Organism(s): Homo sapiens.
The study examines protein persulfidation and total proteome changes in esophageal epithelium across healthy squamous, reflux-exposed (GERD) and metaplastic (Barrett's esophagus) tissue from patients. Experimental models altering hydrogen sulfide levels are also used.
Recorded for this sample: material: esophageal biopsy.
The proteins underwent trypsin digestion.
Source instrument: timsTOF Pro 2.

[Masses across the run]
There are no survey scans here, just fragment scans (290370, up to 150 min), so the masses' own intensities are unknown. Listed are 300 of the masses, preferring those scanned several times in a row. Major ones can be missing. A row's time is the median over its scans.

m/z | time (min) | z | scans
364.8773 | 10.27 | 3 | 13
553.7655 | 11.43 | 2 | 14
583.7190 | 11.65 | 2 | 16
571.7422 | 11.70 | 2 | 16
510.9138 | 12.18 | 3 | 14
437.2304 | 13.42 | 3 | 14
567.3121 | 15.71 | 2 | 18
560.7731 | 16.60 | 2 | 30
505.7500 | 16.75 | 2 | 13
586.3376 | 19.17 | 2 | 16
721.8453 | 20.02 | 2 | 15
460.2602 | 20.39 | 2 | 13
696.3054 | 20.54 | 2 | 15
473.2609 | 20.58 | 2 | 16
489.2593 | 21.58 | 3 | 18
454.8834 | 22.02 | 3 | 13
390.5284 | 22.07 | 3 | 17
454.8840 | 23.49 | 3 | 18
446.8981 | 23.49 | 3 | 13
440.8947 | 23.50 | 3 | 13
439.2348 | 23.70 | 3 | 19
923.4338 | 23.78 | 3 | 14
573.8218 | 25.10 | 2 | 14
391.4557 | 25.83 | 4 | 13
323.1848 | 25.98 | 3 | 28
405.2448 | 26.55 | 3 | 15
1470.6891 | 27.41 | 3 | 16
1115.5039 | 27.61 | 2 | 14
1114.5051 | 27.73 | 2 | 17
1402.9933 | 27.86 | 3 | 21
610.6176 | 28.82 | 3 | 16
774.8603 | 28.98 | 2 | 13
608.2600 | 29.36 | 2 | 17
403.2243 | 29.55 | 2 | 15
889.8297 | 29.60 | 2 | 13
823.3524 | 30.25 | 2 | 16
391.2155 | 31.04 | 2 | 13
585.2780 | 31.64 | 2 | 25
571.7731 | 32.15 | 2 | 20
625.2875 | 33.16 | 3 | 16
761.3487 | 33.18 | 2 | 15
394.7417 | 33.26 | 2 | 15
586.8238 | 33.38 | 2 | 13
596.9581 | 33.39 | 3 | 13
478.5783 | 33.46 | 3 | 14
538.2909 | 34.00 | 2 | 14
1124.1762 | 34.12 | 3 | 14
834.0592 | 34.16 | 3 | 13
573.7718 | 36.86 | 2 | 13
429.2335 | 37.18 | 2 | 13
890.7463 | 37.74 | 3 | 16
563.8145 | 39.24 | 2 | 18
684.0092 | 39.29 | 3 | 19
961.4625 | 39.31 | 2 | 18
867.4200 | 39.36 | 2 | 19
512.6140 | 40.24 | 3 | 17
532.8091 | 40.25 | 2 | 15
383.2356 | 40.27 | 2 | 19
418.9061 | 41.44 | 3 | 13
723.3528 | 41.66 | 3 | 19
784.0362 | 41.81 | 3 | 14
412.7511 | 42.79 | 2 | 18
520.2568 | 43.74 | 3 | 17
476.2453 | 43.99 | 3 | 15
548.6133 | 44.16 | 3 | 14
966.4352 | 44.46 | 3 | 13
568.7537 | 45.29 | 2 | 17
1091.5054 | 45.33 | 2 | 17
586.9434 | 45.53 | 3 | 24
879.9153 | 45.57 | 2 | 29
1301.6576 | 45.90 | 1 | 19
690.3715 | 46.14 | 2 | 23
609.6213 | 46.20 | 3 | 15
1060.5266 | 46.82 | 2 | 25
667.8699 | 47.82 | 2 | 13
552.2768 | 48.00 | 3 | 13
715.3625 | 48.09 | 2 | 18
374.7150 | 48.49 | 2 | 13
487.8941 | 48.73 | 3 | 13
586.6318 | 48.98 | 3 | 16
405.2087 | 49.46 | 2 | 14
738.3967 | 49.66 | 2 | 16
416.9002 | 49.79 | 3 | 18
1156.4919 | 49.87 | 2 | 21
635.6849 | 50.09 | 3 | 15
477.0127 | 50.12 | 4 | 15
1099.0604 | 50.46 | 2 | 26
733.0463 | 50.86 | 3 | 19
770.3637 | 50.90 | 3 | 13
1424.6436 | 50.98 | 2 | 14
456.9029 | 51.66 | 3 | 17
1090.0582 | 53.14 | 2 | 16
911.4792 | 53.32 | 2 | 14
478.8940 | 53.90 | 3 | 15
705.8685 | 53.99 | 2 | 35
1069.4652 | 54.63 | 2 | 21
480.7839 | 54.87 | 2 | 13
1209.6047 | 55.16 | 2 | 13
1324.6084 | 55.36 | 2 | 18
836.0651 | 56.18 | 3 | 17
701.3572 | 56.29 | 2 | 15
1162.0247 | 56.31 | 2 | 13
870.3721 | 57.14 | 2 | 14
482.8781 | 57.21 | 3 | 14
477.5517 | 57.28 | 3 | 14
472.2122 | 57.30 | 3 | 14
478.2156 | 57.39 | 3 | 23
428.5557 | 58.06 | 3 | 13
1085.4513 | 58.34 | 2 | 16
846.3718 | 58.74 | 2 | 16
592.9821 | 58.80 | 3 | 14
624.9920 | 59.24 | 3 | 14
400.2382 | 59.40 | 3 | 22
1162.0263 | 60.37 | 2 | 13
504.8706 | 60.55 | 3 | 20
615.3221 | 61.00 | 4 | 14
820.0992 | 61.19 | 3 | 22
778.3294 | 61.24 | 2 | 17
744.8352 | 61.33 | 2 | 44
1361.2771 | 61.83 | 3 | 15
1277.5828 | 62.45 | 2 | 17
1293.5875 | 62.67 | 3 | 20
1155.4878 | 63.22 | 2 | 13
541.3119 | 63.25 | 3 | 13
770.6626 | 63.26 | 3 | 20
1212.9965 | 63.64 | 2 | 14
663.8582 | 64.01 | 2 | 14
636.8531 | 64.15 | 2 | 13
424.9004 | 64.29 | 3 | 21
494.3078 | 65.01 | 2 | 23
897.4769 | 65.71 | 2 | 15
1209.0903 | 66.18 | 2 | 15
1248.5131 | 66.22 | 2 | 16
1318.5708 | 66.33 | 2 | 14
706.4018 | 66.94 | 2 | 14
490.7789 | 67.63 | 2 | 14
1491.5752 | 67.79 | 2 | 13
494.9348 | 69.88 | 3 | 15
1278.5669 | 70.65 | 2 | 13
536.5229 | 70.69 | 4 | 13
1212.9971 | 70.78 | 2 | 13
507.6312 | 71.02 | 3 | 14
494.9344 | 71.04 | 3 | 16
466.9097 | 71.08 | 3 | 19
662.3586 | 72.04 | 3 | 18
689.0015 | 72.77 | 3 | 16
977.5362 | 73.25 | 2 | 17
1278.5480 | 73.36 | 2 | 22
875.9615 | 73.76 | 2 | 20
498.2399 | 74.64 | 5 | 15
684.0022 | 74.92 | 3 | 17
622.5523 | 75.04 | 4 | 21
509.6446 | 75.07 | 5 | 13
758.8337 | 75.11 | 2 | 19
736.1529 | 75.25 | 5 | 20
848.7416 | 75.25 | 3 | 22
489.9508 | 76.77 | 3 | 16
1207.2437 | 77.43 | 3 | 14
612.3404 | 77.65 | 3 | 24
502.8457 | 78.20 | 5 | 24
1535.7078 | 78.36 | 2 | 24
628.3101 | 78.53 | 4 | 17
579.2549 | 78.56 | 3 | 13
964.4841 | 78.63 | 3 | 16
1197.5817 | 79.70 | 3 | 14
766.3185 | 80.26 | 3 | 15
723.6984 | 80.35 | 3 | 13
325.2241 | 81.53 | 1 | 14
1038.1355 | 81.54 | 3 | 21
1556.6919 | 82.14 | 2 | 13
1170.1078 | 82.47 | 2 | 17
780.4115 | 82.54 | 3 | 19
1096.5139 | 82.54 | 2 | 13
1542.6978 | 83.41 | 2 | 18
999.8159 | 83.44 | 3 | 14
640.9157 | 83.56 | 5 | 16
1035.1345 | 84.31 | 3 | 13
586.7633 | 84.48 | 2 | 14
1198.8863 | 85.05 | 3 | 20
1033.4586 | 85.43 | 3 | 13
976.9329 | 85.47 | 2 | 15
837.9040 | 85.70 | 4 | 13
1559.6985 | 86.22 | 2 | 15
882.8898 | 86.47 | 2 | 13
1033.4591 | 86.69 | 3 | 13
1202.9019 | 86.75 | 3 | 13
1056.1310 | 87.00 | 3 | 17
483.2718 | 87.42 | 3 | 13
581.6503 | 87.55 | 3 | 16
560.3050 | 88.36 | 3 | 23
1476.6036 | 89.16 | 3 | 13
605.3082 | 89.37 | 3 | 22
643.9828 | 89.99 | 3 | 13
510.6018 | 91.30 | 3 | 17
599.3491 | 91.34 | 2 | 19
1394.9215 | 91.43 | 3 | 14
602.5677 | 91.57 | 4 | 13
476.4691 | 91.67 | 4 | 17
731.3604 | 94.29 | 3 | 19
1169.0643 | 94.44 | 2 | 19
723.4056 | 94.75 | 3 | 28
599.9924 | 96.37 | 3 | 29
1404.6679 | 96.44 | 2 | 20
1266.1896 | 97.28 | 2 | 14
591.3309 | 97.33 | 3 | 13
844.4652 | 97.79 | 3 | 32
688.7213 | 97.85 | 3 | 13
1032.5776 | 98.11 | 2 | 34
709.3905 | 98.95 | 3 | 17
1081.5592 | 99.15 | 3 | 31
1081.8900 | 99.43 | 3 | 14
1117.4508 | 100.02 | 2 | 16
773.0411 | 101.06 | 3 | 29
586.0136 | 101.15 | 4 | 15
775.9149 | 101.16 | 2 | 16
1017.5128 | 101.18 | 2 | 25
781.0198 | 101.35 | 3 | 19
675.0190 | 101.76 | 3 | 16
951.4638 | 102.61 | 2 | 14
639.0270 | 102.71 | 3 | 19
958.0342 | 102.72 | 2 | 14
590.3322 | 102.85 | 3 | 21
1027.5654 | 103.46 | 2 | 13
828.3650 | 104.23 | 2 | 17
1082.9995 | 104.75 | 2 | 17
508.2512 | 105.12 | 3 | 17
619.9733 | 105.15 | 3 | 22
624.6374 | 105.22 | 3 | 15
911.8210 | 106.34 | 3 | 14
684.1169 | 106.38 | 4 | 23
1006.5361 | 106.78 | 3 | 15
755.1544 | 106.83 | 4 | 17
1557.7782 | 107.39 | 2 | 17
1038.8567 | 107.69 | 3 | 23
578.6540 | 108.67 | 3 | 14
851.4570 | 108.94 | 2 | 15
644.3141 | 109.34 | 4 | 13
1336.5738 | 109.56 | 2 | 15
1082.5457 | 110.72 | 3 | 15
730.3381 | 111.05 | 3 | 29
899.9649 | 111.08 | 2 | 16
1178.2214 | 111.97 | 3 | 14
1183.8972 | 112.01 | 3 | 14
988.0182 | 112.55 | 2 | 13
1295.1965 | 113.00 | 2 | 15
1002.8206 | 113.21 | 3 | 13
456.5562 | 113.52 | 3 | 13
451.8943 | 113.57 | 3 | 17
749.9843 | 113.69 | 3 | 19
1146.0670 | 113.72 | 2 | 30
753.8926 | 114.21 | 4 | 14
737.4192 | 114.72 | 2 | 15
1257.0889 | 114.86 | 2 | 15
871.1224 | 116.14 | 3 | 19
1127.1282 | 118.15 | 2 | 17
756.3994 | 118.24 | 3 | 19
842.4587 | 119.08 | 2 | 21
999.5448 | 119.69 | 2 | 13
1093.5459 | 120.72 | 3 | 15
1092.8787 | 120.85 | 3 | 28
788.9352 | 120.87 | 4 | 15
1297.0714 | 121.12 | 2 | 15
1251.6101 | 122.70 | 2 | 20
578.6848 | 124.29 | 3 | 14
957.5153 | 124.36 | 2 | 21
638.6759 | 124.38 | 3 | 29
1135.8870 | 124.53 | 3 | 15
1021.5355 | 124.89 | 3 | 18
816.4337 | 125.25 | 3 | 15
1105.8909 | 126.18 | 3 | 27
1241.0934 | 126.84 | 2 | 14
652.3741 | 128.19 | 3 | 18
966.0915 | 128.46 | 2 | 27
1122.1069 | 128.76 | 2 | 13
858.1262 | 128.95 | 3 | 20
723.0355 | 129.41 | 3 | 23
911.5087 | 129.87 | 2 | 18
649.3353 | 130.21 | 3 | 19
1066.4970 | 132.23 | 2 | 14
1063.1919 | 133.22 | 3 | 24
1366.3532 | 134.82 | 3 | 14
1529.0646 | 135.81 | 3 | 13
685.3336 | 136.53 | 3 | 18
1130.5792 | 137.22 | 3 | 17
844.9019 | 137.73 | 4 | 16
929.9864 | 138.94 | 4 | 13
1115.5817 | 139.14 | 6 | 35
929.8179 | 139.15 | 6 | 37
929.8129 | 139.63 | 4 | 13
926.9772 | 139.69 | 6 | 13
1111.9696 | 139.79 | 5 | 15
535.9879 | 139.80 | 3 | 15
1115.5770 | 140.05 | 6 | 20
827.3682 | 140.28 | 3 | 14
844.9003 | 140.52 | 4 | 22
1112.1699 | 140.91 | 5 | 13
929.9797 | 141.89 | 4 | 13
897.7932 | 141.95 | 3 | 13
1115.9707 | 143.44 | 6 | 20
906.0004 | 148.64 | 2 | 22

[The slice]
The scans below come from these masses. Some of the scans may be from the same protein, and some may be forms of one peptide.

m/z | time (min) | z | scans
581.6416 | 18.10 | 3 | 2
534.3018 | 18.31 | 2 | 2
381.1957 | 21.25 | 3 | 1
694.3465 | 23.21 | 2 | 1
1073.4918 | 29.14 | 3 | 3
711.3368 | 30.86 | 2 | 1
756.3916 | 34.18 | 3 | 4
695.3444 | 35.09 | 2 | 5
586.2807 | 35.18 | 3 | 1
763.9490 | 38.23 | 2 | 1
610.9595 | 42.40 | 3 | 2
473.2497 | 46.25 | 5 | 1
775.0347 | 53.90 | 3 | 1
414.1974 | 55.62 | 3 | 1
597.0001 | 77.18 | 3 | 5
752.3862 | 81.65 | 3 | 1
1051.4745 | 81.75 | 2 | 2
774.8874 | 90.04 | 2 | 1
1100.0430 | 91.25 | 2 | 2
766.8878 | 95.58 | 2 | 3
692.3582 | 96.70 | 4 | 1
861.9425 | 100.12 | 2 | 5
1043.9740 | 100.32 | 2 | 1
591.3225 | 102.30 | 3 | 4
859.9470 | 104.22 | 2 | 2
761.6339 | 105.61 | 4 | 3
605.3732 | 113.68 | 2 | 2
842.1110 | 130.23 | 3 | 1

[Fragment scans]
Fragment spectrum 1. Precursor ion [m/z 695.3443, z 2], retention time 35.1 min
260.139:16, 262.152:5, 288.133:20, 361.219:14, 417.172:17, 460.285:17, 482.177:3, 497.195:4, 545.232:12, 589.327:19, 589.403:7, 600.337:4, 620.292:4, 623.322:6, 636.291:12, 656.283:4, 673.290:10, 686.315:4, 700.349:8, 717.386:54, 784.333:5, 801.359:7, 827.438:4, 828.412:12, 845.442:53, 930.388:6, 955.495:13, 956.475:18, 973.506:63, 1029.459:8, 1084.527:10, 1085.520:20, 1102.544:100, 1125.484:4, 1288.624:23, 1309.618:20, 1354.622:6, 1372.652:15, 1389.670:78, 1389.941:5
Potential peptides:
* TWEQQQEVVSR - firm
From: Drebrin-like protein (DBNL, Q9UJU6)
Peaks accounted for:
mz,ion
262.152,y2
361.219,y3
460.285,y4
589.327,y5
717.386,y6
845.442,y7
973.506,y8
1102.544,y9
1288.624,y10
288.133,b2
417.172,b3
545.232,b4
673.290,b5
930.388,b7
1029.459,b8
827.438,y7-H2O
828.412,y7-NH3
955.495,y8-H2O
956.475,y8-NH3
1084.527,y9-H2O
1085.520,y9-NH3
260.139,a2
1389.670,precursor

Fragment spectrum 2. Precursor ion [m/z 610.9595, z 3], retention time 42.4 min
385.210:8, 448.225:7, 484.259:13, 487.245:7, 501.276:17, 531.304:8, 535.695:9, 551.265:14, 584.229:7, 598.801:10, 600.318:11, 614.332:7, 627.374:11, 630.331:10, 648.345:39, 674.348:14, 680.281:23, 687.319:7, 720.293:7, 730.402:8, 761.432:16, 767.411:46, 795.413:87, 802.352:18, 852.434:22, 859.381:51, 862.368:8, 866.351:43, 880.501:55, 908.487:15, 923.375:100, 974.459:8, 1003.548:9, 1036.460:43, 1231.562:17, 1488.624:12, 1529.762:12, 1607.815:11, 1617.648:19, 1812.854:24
Potential peptides:
* RKTDFFIGGEEGM[Oxidation]AEK - good
From: Nuclear migration protein nudC (NUDC, Q9Y266)
Peaks accounted for:
mz,ion
866.351,y8
923.375,y9
1036.460,y10
501.276,b4
648.345,b5
795.413,b6
908.487,b7
802.352,y8-CH4SO
859.381,y9-CH4SO
630.331,b5-H2O
880.501,a7

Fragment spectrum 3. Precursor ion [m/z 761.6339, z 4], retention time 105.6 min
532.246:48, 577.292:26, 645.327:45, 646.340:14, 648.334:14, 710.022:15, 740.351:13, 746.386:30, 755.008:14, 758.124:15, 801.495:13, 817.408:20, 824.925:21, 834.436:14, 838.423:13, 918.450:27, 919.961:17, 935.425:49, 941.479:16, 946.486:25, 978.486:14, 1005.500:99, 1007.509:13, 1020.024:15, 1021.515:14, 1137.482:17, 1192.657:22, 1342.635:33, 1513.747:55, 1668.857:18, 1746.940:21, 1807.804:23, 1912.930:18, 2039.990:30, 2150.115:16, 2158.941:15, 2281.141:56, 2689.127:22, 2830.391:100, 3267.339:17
Potential peptides: unassigned

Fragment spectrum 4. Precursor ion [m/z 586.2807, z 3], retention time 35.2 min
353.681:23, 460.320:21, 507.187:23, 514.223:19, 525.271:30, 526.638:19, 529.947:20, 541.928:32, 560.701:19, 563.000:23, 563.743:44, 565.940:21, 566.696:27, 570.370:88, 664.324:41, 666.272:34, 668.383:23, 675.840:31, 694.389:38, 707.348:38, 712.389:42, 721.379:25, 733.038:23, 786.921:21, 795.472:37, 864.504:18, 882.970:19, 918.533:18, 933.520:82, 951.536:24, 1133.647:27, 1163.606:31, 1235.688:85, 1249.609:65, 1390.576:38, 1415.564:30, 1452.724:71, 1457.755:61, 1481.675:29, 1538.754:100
Potential peptides:
* AM[Oxidation]STTSISS[Phospho]PQPGKLR - fair
* AM[Oxidation]STTSIS[Phospho]SPQPGKLR - speculative
Localization is not certain.
From: Drebrin-like protein (DBNL, Q9UJU6)
Peaks accounted for (first sequence):
mz,ion
570.370,y5
795.472,y7
525.271,y9^2
1249.609,y11
675.840,y12^2
1538.754,y14
864.504,y8-H3PO4
951.536,y9-H3PO4

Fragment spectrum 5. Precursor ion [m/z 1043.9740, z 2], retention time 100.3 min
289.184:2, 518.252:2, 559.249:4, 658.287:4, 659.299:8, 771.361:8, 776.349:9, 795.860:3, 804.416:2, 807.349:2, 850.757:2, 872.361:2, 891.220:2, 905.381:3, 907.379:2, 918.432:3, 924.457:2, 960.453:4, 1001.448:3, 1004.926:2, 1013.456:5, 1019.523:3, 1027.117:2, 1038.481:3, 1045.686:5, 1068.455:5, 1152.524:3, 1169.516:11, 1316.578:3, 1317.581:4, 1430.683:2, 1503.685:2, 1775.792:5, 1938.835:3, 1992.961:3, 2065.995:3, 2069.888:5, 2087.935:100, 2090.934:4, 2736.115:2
Potential peptides:
* SPTDWALFTYEGNSN[Deamidated]DIR - speculative
* SPTDWALFTYEGNSNDIR[Deamidated] - speculative
Localization is not certain.
From: Drebrin-like protein (DBNL, Q9UJU6), if the peptide is right
Peaks accounted for (first sequence):
mz,ion
518.252,y4
776.349,y7
905.381,y8
1068.455,y9
1169.516,y10
1316.578,y11
658.287,b6
771.361,b7
918.432,b8
1317.581,y11 iso1

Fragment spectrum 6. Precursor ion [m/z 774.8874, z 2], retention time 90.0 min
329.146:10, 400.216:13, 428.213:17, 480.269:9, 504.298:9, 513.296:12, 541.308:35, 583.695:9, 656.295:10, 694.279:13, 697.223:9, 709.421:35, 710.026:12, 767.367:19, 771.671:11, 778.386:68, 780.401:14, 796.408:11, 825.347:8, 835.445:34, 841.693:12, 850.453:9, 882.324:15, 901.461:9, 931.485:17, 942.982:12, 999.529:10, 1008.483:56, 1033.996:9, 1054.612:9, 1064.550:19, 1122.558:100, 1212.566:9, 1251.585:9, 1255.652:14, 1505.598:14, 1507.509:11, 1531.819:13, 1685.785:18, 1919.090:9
Potential peptides:
* LANELP[Oxidation]DWFQTAK - speculative
* LANELPDW[Oxidation]FQTAK - speculative
Localization is not certain.
From: Tight junction protein 2 (TJP2, Q9UDY2), if the peptide is right
Peaks accounted for (first sequence):
mz,ion
780.401,y6
1008.483,y8
428.213,b4
541.308,b5
1212.566,b10-H2O
400.216,a4

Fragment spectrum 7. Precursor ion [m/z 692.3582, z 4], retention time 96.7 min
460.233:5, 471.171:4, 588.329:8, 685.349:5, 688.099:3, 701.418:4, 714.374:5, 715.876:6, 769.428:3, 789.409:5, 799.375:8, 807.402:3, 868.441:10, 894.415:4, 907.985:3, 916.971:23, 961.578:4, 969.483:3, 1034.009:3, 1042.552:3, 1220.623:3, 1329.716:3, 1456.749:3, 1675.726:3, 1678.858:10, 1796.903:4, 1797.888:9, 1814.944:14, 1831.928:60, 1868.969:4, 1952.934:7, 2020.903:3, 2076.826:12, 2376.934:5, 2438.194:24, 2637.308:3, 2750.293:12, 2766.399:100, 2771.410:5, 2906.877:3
Potential peptides:
* KSLPEEDVAEIQHAEEFLIKPESK - good
From: H/ACA ribonucleoprotein complex subunit DKC1 (DKC1, O60832)
Peaks accounted for:
mz,ion
460.233,y4
588.329,y5
701.418,y6
961.578,y8
714.374,y12^2
1868.969,y16
2438.194,y21
799.375,b7
969.483,b9
1952.934,b17
894.415,b16-H2O^2
688.099,precursor-NH3^4
2766.399,precursor

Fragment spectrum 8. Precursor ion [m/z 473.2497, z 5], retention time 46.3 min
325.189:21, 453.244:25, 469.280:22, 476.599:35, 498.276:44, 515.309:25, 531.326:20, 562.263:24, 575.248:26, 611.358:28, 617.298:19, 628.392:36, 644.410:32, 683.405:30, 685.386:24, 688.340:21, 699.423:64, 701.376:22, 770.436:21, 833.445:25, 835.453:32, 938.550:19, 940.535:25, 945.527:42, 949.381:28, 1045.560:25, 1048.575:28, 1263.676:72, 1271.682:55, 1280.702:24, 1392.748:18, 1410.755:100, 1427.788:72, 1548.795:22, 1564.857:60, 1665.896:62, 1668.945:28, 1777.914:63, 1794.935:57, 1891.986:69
Potential peptides:
* QLTQPETHFGREPAAAISRPR - firm
From: Drebrin-like protein (DBNL, Q9UJU6)
Peaks accounted for:
mz,ion
515.309,y4
628.392,y5
699.423,y6
938.550,y9
1280.702,y12
1427.788,y13
476.599,y13^3
1564.857,y14
1665.896,y15
833.445,y15^2
1794.935,y16
1891.986,y17
498.276,y4-NH3
611.358,y5-NH3
1263.676,y12-NH3
1410.755,y13-NH3
1777.914,y16-NH3
325.189,b3-H2O
453.244,b4-H2O

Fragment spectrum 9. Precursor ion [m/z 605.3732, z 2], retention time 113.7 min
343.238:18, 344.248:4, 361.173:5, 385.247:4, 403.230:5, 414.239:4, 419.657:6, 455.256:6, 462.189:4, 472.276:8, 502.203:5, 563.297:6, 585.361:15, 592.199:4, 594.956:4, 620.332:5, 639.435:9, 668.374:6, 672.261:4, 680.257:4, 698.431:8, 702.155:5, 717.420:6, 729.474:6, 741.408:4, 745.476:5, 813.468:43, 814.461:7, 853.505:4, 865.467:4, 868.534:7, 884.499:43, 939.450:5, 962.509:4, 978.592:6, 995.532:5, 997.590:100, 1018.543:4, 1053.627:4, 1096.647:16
Potential peptides:
* LVLADLLEPVK - firm
From: U3 small nucleolar RNA-associated protein 14 homolog A (UTP14A, Q9BVJ6)
Peaks accounted for:
mz,ion
343.238,y3
472.276,y4
585.361,y5
698.431,y6
813.468,y7
884.499,y8
997.590,y9
1096.647,y10
455.256,y4-NH3

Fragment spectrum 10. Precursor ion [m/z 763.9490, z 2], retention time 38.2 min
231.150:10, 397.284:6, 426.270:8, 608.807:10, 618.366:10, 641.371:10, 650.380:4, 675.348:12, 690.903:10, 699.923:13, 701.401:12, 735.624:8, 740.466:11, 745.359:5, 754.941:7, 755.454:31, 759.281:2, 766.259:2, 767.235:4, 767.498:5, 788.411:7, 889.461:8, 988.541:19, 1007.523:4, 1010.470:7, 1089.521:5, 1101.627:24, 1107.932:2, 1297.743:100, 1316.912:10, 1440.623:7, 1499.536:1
Potential peptides:
* KTPVIVTLKENER - firm
From: Hypoxia up-regulated protein 1 (HYOU1, Q9Y4L1)
Peaks accounted for:
mz,ion
675.348,y5
788.411,y6
889.461,y7
988.541,y8
1101.627,y9
1297.743,y11
426.270,b4
690.903,y12-H2O^2
754.941,precursor-H2O^2

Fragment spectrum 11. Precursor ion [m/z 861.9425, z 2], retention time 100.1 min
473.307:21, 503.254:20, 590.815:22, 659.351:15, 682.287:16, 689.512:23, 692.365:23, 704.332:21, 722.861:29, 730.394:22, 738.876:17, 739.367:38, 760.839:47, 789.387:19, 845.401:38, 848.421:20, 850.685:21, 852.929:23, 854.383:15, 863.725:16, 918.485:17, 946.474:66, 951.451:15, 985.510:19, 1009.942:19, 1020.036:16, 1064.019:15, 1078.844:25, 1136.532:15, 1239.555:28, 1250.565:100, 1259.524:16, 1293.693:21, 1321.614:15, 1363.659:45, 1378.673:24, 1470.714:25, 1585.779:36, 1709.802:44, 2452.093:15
Potential peptides:
* FVLINW[Trp->Kynurenin]TGEGVNDVR - good
From: Drebrin-like protein (DBNL, Q9UJU6)
Peaks accounted for:
mz,ion
503.254,y4
659.351,y6
845.401,y8
946.474,y9
1136.532,y10
1250.565,y11
1363.659,y12
738.876,y13^2
473.307,b4
918.485,b8-NH3
852.929,precursor-H2O^2

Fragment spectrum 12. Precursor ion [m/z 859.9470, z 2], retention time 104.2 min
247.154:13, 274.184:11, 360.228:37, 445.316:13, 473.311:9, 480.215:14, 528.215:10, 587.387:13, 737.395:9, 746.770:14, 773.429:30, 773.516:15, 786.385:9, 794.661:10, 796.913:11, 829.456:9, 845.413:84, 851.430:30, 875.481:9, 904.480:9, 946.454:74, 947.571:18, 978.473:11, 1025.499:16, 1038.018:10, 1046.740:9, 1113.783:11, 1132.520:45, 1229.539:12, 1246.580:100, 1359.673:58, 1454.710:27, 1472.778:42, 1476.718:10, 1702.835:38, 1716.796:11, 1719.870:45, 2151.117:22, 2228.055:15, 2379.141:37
Against scan 11, the neutral mass is about 3.99 Da lighter. Recurring here: that scan's b4, y8 and y9. Moved by the same mass: scan 11's y10 to 1132.520, y11 to 1246.580, y12 to 1359.673.
Potential peptides:
* FVLINWTGEGVNDVR - firm
From: Drebrin-like protein (DBNL, Q9UJU6)
Peaks accounted for:
mz,ion
274.184,y2
845.413,y8
946.454,y9
1132.520,y10
1246.580,y11
1359.673,y12
1472.778,y13
360.228,b3
473.311,b4
773.429,b6
1229.539,y11-NH3
1454.710,y13-H2O
445.316,a4
851.430,precursor-NH3^2

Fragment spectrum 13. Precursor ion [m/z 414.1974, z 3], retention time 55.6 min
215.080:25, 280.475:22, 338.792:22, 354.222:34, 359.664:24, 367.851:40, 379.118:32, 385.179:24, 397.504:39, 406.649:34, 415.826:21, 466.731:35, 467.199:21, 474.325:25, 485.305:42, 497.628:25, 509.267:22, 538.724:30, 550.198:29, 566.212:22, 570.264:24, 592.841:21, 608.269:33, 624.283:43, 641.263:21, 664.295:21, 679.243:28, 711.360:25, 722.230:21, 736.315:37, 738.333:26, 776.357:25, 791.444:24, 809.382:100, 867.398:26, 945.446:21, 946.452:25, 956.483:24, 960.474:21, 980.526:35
Potential peptides:
* NFGIGQDIQPK with an aluminium ion in place of three protons (+23.958 Da); the site is not settled - speculative
From: Large ribosomal subunit protein eL8 (RPL7A, P62424), if the peptide is right
Peaks accounted for:
mz,ion
485.305,y4
624.283,y5
809.382,y7

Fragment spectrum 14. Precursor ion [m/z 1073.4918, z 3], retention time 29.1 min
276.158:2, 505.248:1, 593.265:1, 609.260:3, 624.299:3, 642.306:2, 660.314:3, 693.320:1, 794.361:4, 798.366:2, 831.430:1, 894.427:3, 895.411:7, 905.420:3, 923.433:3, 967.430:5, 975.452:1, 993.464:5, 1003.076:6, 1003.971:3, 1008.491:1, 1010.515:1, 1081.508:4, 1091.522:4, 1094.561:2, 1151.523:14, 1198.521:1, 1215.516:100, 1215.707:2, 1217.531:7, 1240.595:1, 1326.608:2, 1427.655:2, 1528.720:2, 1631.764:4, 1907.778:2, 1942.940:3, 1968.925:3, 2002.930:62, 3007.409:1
Potential peptides: unknown

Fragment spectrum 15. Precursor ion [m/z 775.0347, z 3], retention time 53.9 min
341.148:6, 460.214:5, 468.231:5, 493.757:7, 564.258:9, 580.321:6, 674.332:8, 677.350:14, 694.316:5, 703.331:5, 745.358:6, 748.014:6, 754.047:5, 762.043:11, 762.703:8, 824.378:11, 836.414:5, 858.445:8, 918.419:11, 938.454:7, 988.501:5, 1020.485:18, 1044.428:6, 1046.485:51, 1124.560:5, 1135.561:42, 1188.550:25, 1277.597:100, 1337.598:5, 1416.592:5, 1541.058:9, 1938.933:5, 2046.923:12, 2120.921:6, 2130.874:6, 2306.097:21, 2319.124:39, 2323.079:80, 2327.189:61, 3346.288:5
Potential peptides:
* IREGM[Oxidation]AALQSDPW[Oxidation]QQELYR - speculative
From: Very long-chain specific acyl-CoA dehydrogenase, mitochondrial (ACADVL, P49748), if the peptide is right
Peaks accounted for:
mz,ion
836.414,y6
1135.561,y8
1337.598,y10
674.332,b6
745.358,b7
858.445,b8
493.757,b9^2
1188.550,b11
1020.485,y7-H2O
1124.560,b11-CH4SO

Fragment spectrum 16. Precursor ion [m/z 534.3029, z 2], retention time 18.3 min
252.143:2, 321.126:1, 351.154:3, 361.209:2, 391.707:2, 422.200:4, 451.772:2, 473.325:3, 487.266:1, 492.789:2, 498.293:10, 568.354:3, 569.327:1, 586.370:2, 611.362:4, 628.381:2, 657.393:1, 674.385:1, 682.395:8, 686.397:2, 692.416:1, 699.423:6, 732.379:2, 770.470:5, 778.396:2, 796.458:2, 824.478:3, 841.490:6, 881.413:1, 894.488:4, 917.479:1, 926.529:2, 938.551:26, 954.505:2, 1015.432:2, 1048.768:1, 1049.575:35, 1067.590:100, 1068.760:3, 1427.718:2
Relative to scan 8, the neutral mass is about 1294.62 Da lighter. Recurring here: that scan's y5, y6 and y9.
Potential peptides:
* EPAAAISRPR - firm
From: Drebrin-like protein (DBNL, Q9UJU6)
Peaks accounted for:
mz,ion
628.381,y5
699.423,y6
770.470,y7
841.490,y8
938.551,y9
611.362,y5-NH3
682.395,y6-NH3
824.478,y8-NH3
422.200,b5-H2O
1067.590,precursor

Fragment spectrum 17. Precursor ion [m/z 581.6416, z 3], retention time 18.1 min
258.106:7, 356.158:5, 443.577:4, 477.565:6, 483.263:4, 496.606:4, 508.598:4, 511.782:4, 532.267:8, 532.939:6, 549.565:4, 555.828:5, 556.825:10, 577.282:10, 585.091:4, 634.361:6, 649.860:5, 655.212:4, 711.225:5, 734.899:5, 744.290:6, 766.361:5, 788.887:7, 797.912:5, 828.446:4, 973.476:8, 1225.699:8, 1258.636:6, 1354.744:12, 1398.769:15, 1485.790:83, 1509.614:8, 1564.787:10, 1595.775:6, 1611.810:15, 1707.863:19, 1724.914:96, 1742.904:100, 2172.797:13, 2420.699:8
Potential peptides:
* EQSTGQKRPLKNDEL - good
From: Hypoxia up-regulated protein 1 (HYOU1, Q9Y4L1)
Peaks accounted for:
mz,ion
828.446,y7
556.825,y9^2
1398.769,y12
1485.790,y13
258.106,b2
1611.810,b14
1742.904,precursor

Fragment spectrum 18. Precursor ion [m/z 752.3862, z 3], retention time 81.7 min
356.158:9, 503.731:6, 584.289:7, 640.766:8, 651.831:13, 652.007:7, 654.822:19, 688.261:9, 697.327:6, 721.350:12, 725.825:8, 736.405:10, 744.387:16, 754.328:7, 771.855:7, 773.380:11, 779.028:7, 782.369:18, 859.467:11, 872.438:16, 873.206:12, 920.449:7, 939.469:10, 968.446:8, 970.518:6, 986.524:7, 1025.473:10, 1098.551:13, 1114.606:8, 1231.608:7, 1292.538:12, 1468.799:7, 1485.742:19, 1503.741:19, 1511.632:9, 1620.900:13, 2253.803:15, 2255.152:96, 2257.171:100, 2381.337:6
Potential peptides:
* SREDLTAVVSVSTKFPAYER - good
From: Tight junction protein 2 (TJP2, Q9UDY2)
Peaks accounted for:
mz,ion
782.369,y6
1098.551,y9
773.380,b7
872.438,b8
859.467,b16^2
356.158,b3-NH3
2255.152,precursor

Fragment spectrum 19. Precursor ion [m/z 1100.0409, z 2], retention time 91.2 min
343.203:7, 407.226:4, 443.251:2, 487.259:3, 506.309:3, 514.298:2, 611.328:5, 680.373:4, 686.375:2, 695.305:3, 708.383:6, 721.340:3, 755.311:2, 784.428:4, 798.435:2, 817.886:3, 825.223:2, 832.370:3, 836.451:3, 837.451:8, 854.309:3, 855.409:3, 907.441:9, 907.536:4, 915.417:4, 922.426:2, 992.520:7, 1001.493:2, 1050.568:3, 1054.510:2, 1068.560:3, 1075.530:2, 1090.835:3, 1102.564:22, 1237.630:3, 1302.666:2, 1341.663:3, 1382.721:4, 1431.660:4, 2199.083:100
Potential peptides:
* LSAASTW[Trp->Kynurenin]LEDEGVGATTVM[Oxidation]LK - speculative
From: Hypoxia up-regulated protein 1 (HYOU1, Q9Y4L1), if the peptide is right
Peaks accounted for:
mz,ion
407.226,y3
506.309,y4
708.383,y6
836.451,y8
992.520,y10
343.203,b4
721.340,b7

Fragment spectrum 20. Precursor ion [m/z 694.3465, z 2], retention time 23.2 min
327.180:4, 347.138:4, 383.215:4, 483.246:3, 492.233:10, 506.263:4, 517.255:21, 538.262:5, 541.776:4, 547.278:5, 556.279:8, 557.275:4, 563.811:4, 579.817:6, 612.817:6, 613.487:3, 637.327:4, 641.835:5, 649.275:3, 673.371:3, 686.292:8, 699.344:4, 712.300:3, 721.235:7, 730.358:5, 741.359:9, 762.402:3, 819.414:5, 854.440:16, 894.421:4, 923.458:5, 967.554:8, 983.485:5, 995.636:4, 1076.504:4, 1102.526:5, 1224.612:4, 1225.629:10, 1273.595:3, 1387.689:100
Potential peptides:
* YLQELDKDHAR - firm
From: 3-galactosyl-N-acetylglucosaminide 4-alpha-L-fucosyltransferase FUT3 (FUT3, P21217) (or a close relative)
Peaks accounted for:
mz,ion
383.215,y3
741.359,y6
854.440,y7
983.485,y8
556.279,y9^2
1224.612,y10
612.817,y10^2
483.246,y8-H2O^2
547.278,y9-H2O^2
1387.689,precursor

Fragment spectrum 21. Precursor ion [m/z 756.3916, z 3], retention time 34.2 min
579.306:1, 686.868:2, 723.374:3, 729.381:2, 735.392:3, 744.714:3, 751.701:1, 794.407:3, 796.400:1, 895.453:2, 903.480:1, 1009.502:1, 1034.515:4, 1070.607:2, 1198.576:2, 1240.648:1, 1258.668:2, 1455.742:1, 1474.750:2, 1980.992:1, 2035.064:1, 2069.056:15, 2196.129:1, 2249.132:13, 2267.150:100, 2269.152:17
Potential peptides: unknown

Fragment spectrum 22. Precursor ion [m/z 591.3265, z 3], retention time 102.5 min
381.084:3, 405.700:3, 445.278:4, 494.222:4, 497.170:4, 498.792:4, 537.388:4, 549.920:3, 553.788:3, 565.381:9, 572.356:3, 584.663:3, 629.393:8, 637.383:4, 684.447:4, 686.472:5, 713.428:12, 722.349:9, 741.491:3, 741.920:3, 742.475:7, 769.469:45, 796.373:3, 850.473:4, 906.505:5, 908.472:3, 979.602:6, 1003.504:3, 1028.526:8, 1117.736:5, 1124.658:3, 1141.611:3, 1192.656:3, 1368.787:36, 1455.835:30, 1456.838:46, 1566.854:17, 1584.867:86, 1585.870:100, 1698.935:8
Potential peptides:
* RPVVLFGPIADIAM[Oxidation]EK - good
From: Tight junction protein 2 (TJP2, Q9UDY2)
Peaks accounted for:
mz,ion
494.222,y4
722.349,y6
1003.504,y9
565.381,b5
769.469,b7
979.602,b9
537.388,a5
Looks chimeric with: ALESPERPFLAILGGAK, charge 3, m/z 590.33; its peaks: y5 445.278, y7 629.393, y8 742.475, y13 1368.787, y15 1584.867

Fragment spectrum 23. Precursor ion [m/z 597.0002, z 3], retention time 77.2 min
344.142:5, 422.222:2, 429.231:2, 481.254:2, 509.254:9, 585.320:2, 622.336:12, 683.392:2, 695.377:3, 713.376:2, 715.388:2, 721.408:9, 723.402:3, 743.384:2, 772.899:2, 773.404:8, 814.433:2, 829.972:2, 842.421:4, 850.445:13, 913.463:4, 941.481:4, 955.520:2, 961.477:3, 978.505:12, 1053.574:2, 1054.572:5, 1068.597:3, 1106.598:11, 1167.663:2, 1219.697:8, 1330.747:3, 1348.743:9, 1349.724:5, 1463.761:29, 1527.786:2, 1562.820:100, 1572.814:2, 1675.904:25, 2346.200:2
Potential peptides:
* IIVDELKQEVISTSSK - firm
From: Small ribosomal subunit protein RACK1 (RACK1, P63244)
Peaks accounted for:
mz,ion
422.222,y4
509.254,y5
622.336,y6
721.408,y7
850.445,y8
978.505,y9
1106.598,y10
1219.697,y11
1348.743,y12
1463.761,y13
1562.820,y14
1675.904,y15
683.392,b6
1068.597,b9
1167.663,b10
961.477,y9-NH3
772.899,y14-H2O^2
773.404,y14-NH3^2
344.142,int(VDE)
429.231,int(EVIS)

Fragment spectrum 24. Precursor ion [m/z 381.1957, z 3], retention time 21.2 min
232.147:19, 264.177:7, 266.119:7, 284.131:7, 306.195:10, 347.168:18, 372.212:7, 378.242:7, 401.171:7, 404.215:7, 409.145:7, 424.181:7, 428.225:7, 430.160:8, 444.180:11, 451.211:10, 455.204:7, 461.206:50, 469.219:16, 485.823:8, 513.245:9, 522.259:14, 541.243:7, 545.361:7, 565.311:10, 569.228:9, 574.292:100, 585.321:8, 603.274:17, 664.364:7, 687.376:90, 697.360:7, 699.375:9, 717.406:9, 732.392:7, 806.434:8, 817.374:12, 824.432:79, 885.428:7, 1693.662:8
Potential peptides:
* VAM[Oxidation]HILNN[Deamidated]GR - good
From: Very long-chain specific acyl-CoA dehydrogenase, mitochondrial (ACADVL, P49748)
Peaks accounted for:
mz,ion
347.168,y3
461.206,y4
574.292,y5
687.376,y6
824.432,y7
455.204,b4
444.180,y4-NH3
513.245,y9-NH3^2
469.219,int(AM[Oxidation]HI)

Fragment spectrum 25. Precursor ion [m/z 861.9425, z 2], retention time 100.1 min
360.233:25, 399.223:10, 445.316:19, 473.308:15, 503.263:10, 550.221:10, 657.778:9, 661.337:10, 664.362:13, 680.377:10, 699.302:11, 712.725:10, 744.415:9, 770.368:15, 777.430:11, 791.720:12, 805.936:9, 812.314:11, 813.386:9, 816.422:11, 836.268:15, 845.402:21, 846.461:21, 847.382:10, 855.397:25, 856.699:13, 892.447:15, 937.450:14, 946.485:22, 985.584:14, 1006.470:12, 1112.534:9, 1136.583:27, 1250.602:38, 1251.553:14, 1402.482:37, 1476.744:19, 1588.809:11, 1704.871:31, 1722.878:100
Potential peptides:
* FVLINW[Trp->Kynurenin]TGEGVNDVR - tentative
From: Drebrin-like protein (DBNL, Q9UJU6), if the peptide is right
Peaks accounted for:
mz,ion
503.263,y4
845.402,y8
1476.744,y13
360.233,b3
473.308,b4
777.430,b6
770.368,y7-H2O
445.316,a4
1722.878,precursor

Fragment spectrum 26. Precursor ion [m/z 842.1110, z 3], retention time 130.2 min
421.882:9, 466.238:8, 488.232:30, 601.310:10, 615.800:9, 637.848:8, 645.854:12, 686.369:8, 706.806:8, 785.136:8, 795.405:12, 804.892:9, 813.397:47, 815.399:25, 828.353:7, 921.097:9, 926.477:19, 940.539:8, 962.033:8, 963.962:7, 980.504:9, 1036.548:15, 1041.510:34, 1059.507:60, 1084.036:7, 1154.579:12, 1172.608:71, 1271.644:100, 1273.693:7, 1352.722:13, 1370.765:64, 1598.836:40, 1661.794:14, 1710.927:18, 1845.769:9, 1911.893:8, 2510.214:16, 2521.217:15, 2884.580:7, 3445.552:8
Potential peptides:
* RM[Oxidation]VEEIGVELVVLDLPDLPEDK - good
From: Hypoxia up-regulated protein 1 (HYOU1, Q9Y4L1)
Peaks accounted for:
mz,ion
488.232,y4
601.310,y5
813.397,y7
926.477,y8
1041.510,y9
1154.579,y10
1352.722,y12
1059.507,b9
1172.608,b10
1271.644,b11
1598.836,b14

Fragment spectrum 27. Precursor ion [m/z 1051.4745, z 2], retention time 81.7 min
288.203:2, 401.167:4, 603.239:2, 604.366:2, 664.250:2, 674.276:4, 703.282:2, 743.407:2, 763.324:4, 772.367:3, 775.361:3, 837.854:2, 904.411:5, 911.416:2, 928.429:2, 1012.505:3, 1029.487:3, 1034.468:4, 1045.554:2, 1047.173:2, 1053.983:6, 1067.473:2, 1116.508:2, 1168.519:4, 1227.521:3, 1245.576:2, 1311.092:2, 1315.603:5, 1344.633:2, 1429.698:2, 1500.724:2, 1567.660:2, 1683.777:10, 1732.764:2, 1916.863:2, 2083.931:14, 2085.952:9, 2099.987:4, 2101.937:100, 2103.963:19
Potential peptides:
* SPTDW[Oxidation]ALFTYEGNSNDIR - fair
From: Drebrin-like protein (DBNL, Q9UJU6), if the peptide is right
Peaks accounted for:
mz,ion
288.203,y2
775.361,y7
904.411,y8
1067.473,y9
1168.519,y10
401.167,b4
603.239,b5
674.276,b6
1683.777,y14-H2O
1567.660,b14-H2O
2101.937,precursor

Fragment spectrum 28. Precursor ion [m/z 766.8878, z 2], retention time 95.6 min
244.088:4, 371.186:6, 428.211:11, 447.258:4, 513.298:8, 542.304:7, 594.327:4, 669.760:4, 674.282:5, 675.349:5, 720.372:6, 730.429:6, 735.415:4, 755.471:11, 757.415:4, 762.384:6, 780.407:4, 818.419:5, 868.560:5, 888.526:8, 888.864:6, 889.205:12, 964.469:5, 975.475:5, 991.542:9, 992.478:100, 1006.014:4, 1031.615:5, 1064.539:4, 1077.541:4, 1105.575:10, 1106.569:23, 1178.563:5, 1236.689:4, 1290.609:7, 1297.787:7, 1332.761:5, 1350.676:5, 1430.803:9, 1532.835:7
Potential peptides:
* LANELPDWFQTAK - good
From: Tight junction protein 2 (TJP2, Q9UDY2)
Peaks accounted for:
mz,ion
447.258,y4
594.327,y5
780.407,y6
1105.575,y9
428.211,b4

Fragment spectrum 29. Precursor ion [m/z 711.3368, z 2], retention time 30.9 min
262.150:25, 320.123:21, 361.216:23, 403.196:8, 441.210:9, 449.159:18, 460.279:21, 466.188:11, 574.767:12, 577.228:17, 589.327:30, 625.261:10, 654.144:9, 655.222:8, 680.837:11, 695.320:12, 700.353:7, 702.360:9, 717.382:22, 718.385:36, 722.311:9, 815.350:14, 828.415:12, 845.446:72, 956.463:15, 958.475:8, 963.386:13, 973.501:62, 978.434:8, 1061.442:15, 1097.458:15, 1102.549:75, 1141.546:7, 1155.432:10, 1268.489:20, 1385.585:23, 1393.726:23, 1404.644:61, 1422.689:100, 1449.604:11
Compared with scan 1, this peptide measures about 31.99 Da heavier. The peaks in common include scan 1's y2, y3, y4, y5, y6, y7, y8 and y9. Moved by the same mass: scan 1's b2 to 320.123, b3 to 449.159, b4 to 577.228, b8 to 1061.442.
Potential peptides:
* TW[Dioxidation]EQQQEVVSR - good
From: Drebrin-like protein (DBNL, Q9UJU6)
Peaks accounted for:
mz,ion
262.150,y2
361.216,y3
460.279,y4
589.327,y5
717.382,y6
845.446,y7
973.501,y8
1102.549,y9
320.123,b2
449.159,b3
577.228,b4
1061.442,b8
700.353,y6-NH3
828.415,y7-NH3
956.463,y8-NH3

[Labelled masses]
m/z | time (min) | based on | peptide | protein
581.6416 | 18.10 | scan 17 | EQSTGQKRPLKNDEL | HYOU1
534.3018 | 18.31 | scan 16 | EPAAAISRPR | DBNL
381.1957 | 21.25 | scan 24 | VAM[Oxidation]HILNN[Deamidated]GR | ACADVL
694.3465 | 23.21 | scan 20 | YLQELDKDHAR | FUT3 (or a close relative)
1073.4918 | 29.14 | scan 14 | unassigned | -
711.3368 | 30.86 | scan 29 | TW[Dioxidation]EQQQEVVSR | DBNL
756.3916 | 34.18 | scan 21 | unassigned | -
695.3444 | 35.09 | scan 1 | TWEQQQEVVSR | DBNL
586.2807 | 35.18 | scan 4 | AM[Oxidation]STTSISS[Phospho]PQPGKLR (site uncertain) | DBNL
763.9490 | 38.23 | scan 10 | KTPVIVTLKENER | HYOU1
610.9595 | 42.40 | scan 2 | RKTDFFIGGEEGM[Oxidation]AEK | NUDC
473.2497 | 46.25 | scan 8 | QLTQPETHFGREPAAAISRPR | DBNL
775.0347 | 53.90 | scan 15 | IREGM[Oxidation]AALQSDPW[Oxidation]QQELYR (only a guess) | ACADVL, if the peptide is right
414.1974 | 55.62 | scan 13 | NFGIGQDIQPK with an aluminium ion in place of three protons (+23.958 Da) (unlocalised) (only a guess) | RPL7A, if the peptide is right
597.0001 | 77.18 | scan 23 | IIVDELKQEVISTSSK | RACK1
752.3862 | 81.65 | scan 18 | SREDLTAVVSVSTKFPAYER | TJP2
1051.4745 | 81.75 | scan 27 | SPTDW[Oxidation]ALFTYEGNSNDIR (uncertain) | DBNL, if the peptide is right
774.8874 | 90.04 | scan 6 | LANELP[Oxidation]DWFQTAK (only a guess) | TJP2, if the peptide is right
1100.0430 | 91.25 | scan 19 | LSAASTW[Trp->Kynurenin]LEDEGVGATTVM[Oxidation]LK (only a guess) | HYOU1, if the peptide is right
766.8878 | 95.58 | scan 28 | LANELPDWFQTAK | TJP2
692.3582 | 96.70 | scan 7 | KSLPEEDVAEIQHAEEFLIKPESK | DKC1
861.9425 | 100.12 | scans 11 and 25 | FVLINW[Trp->Kynurenin]TGEGVNDVR | DBNL
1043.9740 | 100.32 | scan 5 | SPTDWALFTYEGNSN[Deamidated]DIR (only a guess) | DBNL, if the peptide is right
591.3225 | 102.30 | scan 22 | RPVVLFGPIADIAM[Oxidation]EK | TJP2
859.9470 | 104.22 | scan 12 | FVLINWTGEGVNDVR | DBNL
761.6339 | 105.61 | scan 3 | unassigned | -
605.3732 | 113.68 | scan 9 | LVLADLLEPVK | UTP14A
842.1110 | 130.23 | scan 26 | RM[Oxidation]VEEIGVELVVLDLPDLPEDK | HYOU1

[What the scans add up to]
- Scans 1, 4, 8, 11, 12, 16 and 29: 5 peptides of Drebrin-like protein (DBNL, Q9UJU6). These scans cover residues 79-93, 236-246, 267-282 and 289-309 of its 430 residues. Scans 5, 25 and 27 may belong here too.
- Scans 10, 17 and 26: 3 peptides of Hypoxia up-regulated protein 1 (HYOU1, Q9Y4L1). These scans cover residues 67-79, 694-715 and 985-999 of its 999 residues. Scan 19 may belong here too.
- Scans 18, 22 and 28: 3 peptides of Tight junction protein 2 (TJP2, Q9UDY2). These scans cover residues 702-721 and 731-759 of its 1190 residues. Scan 6 may belong here too.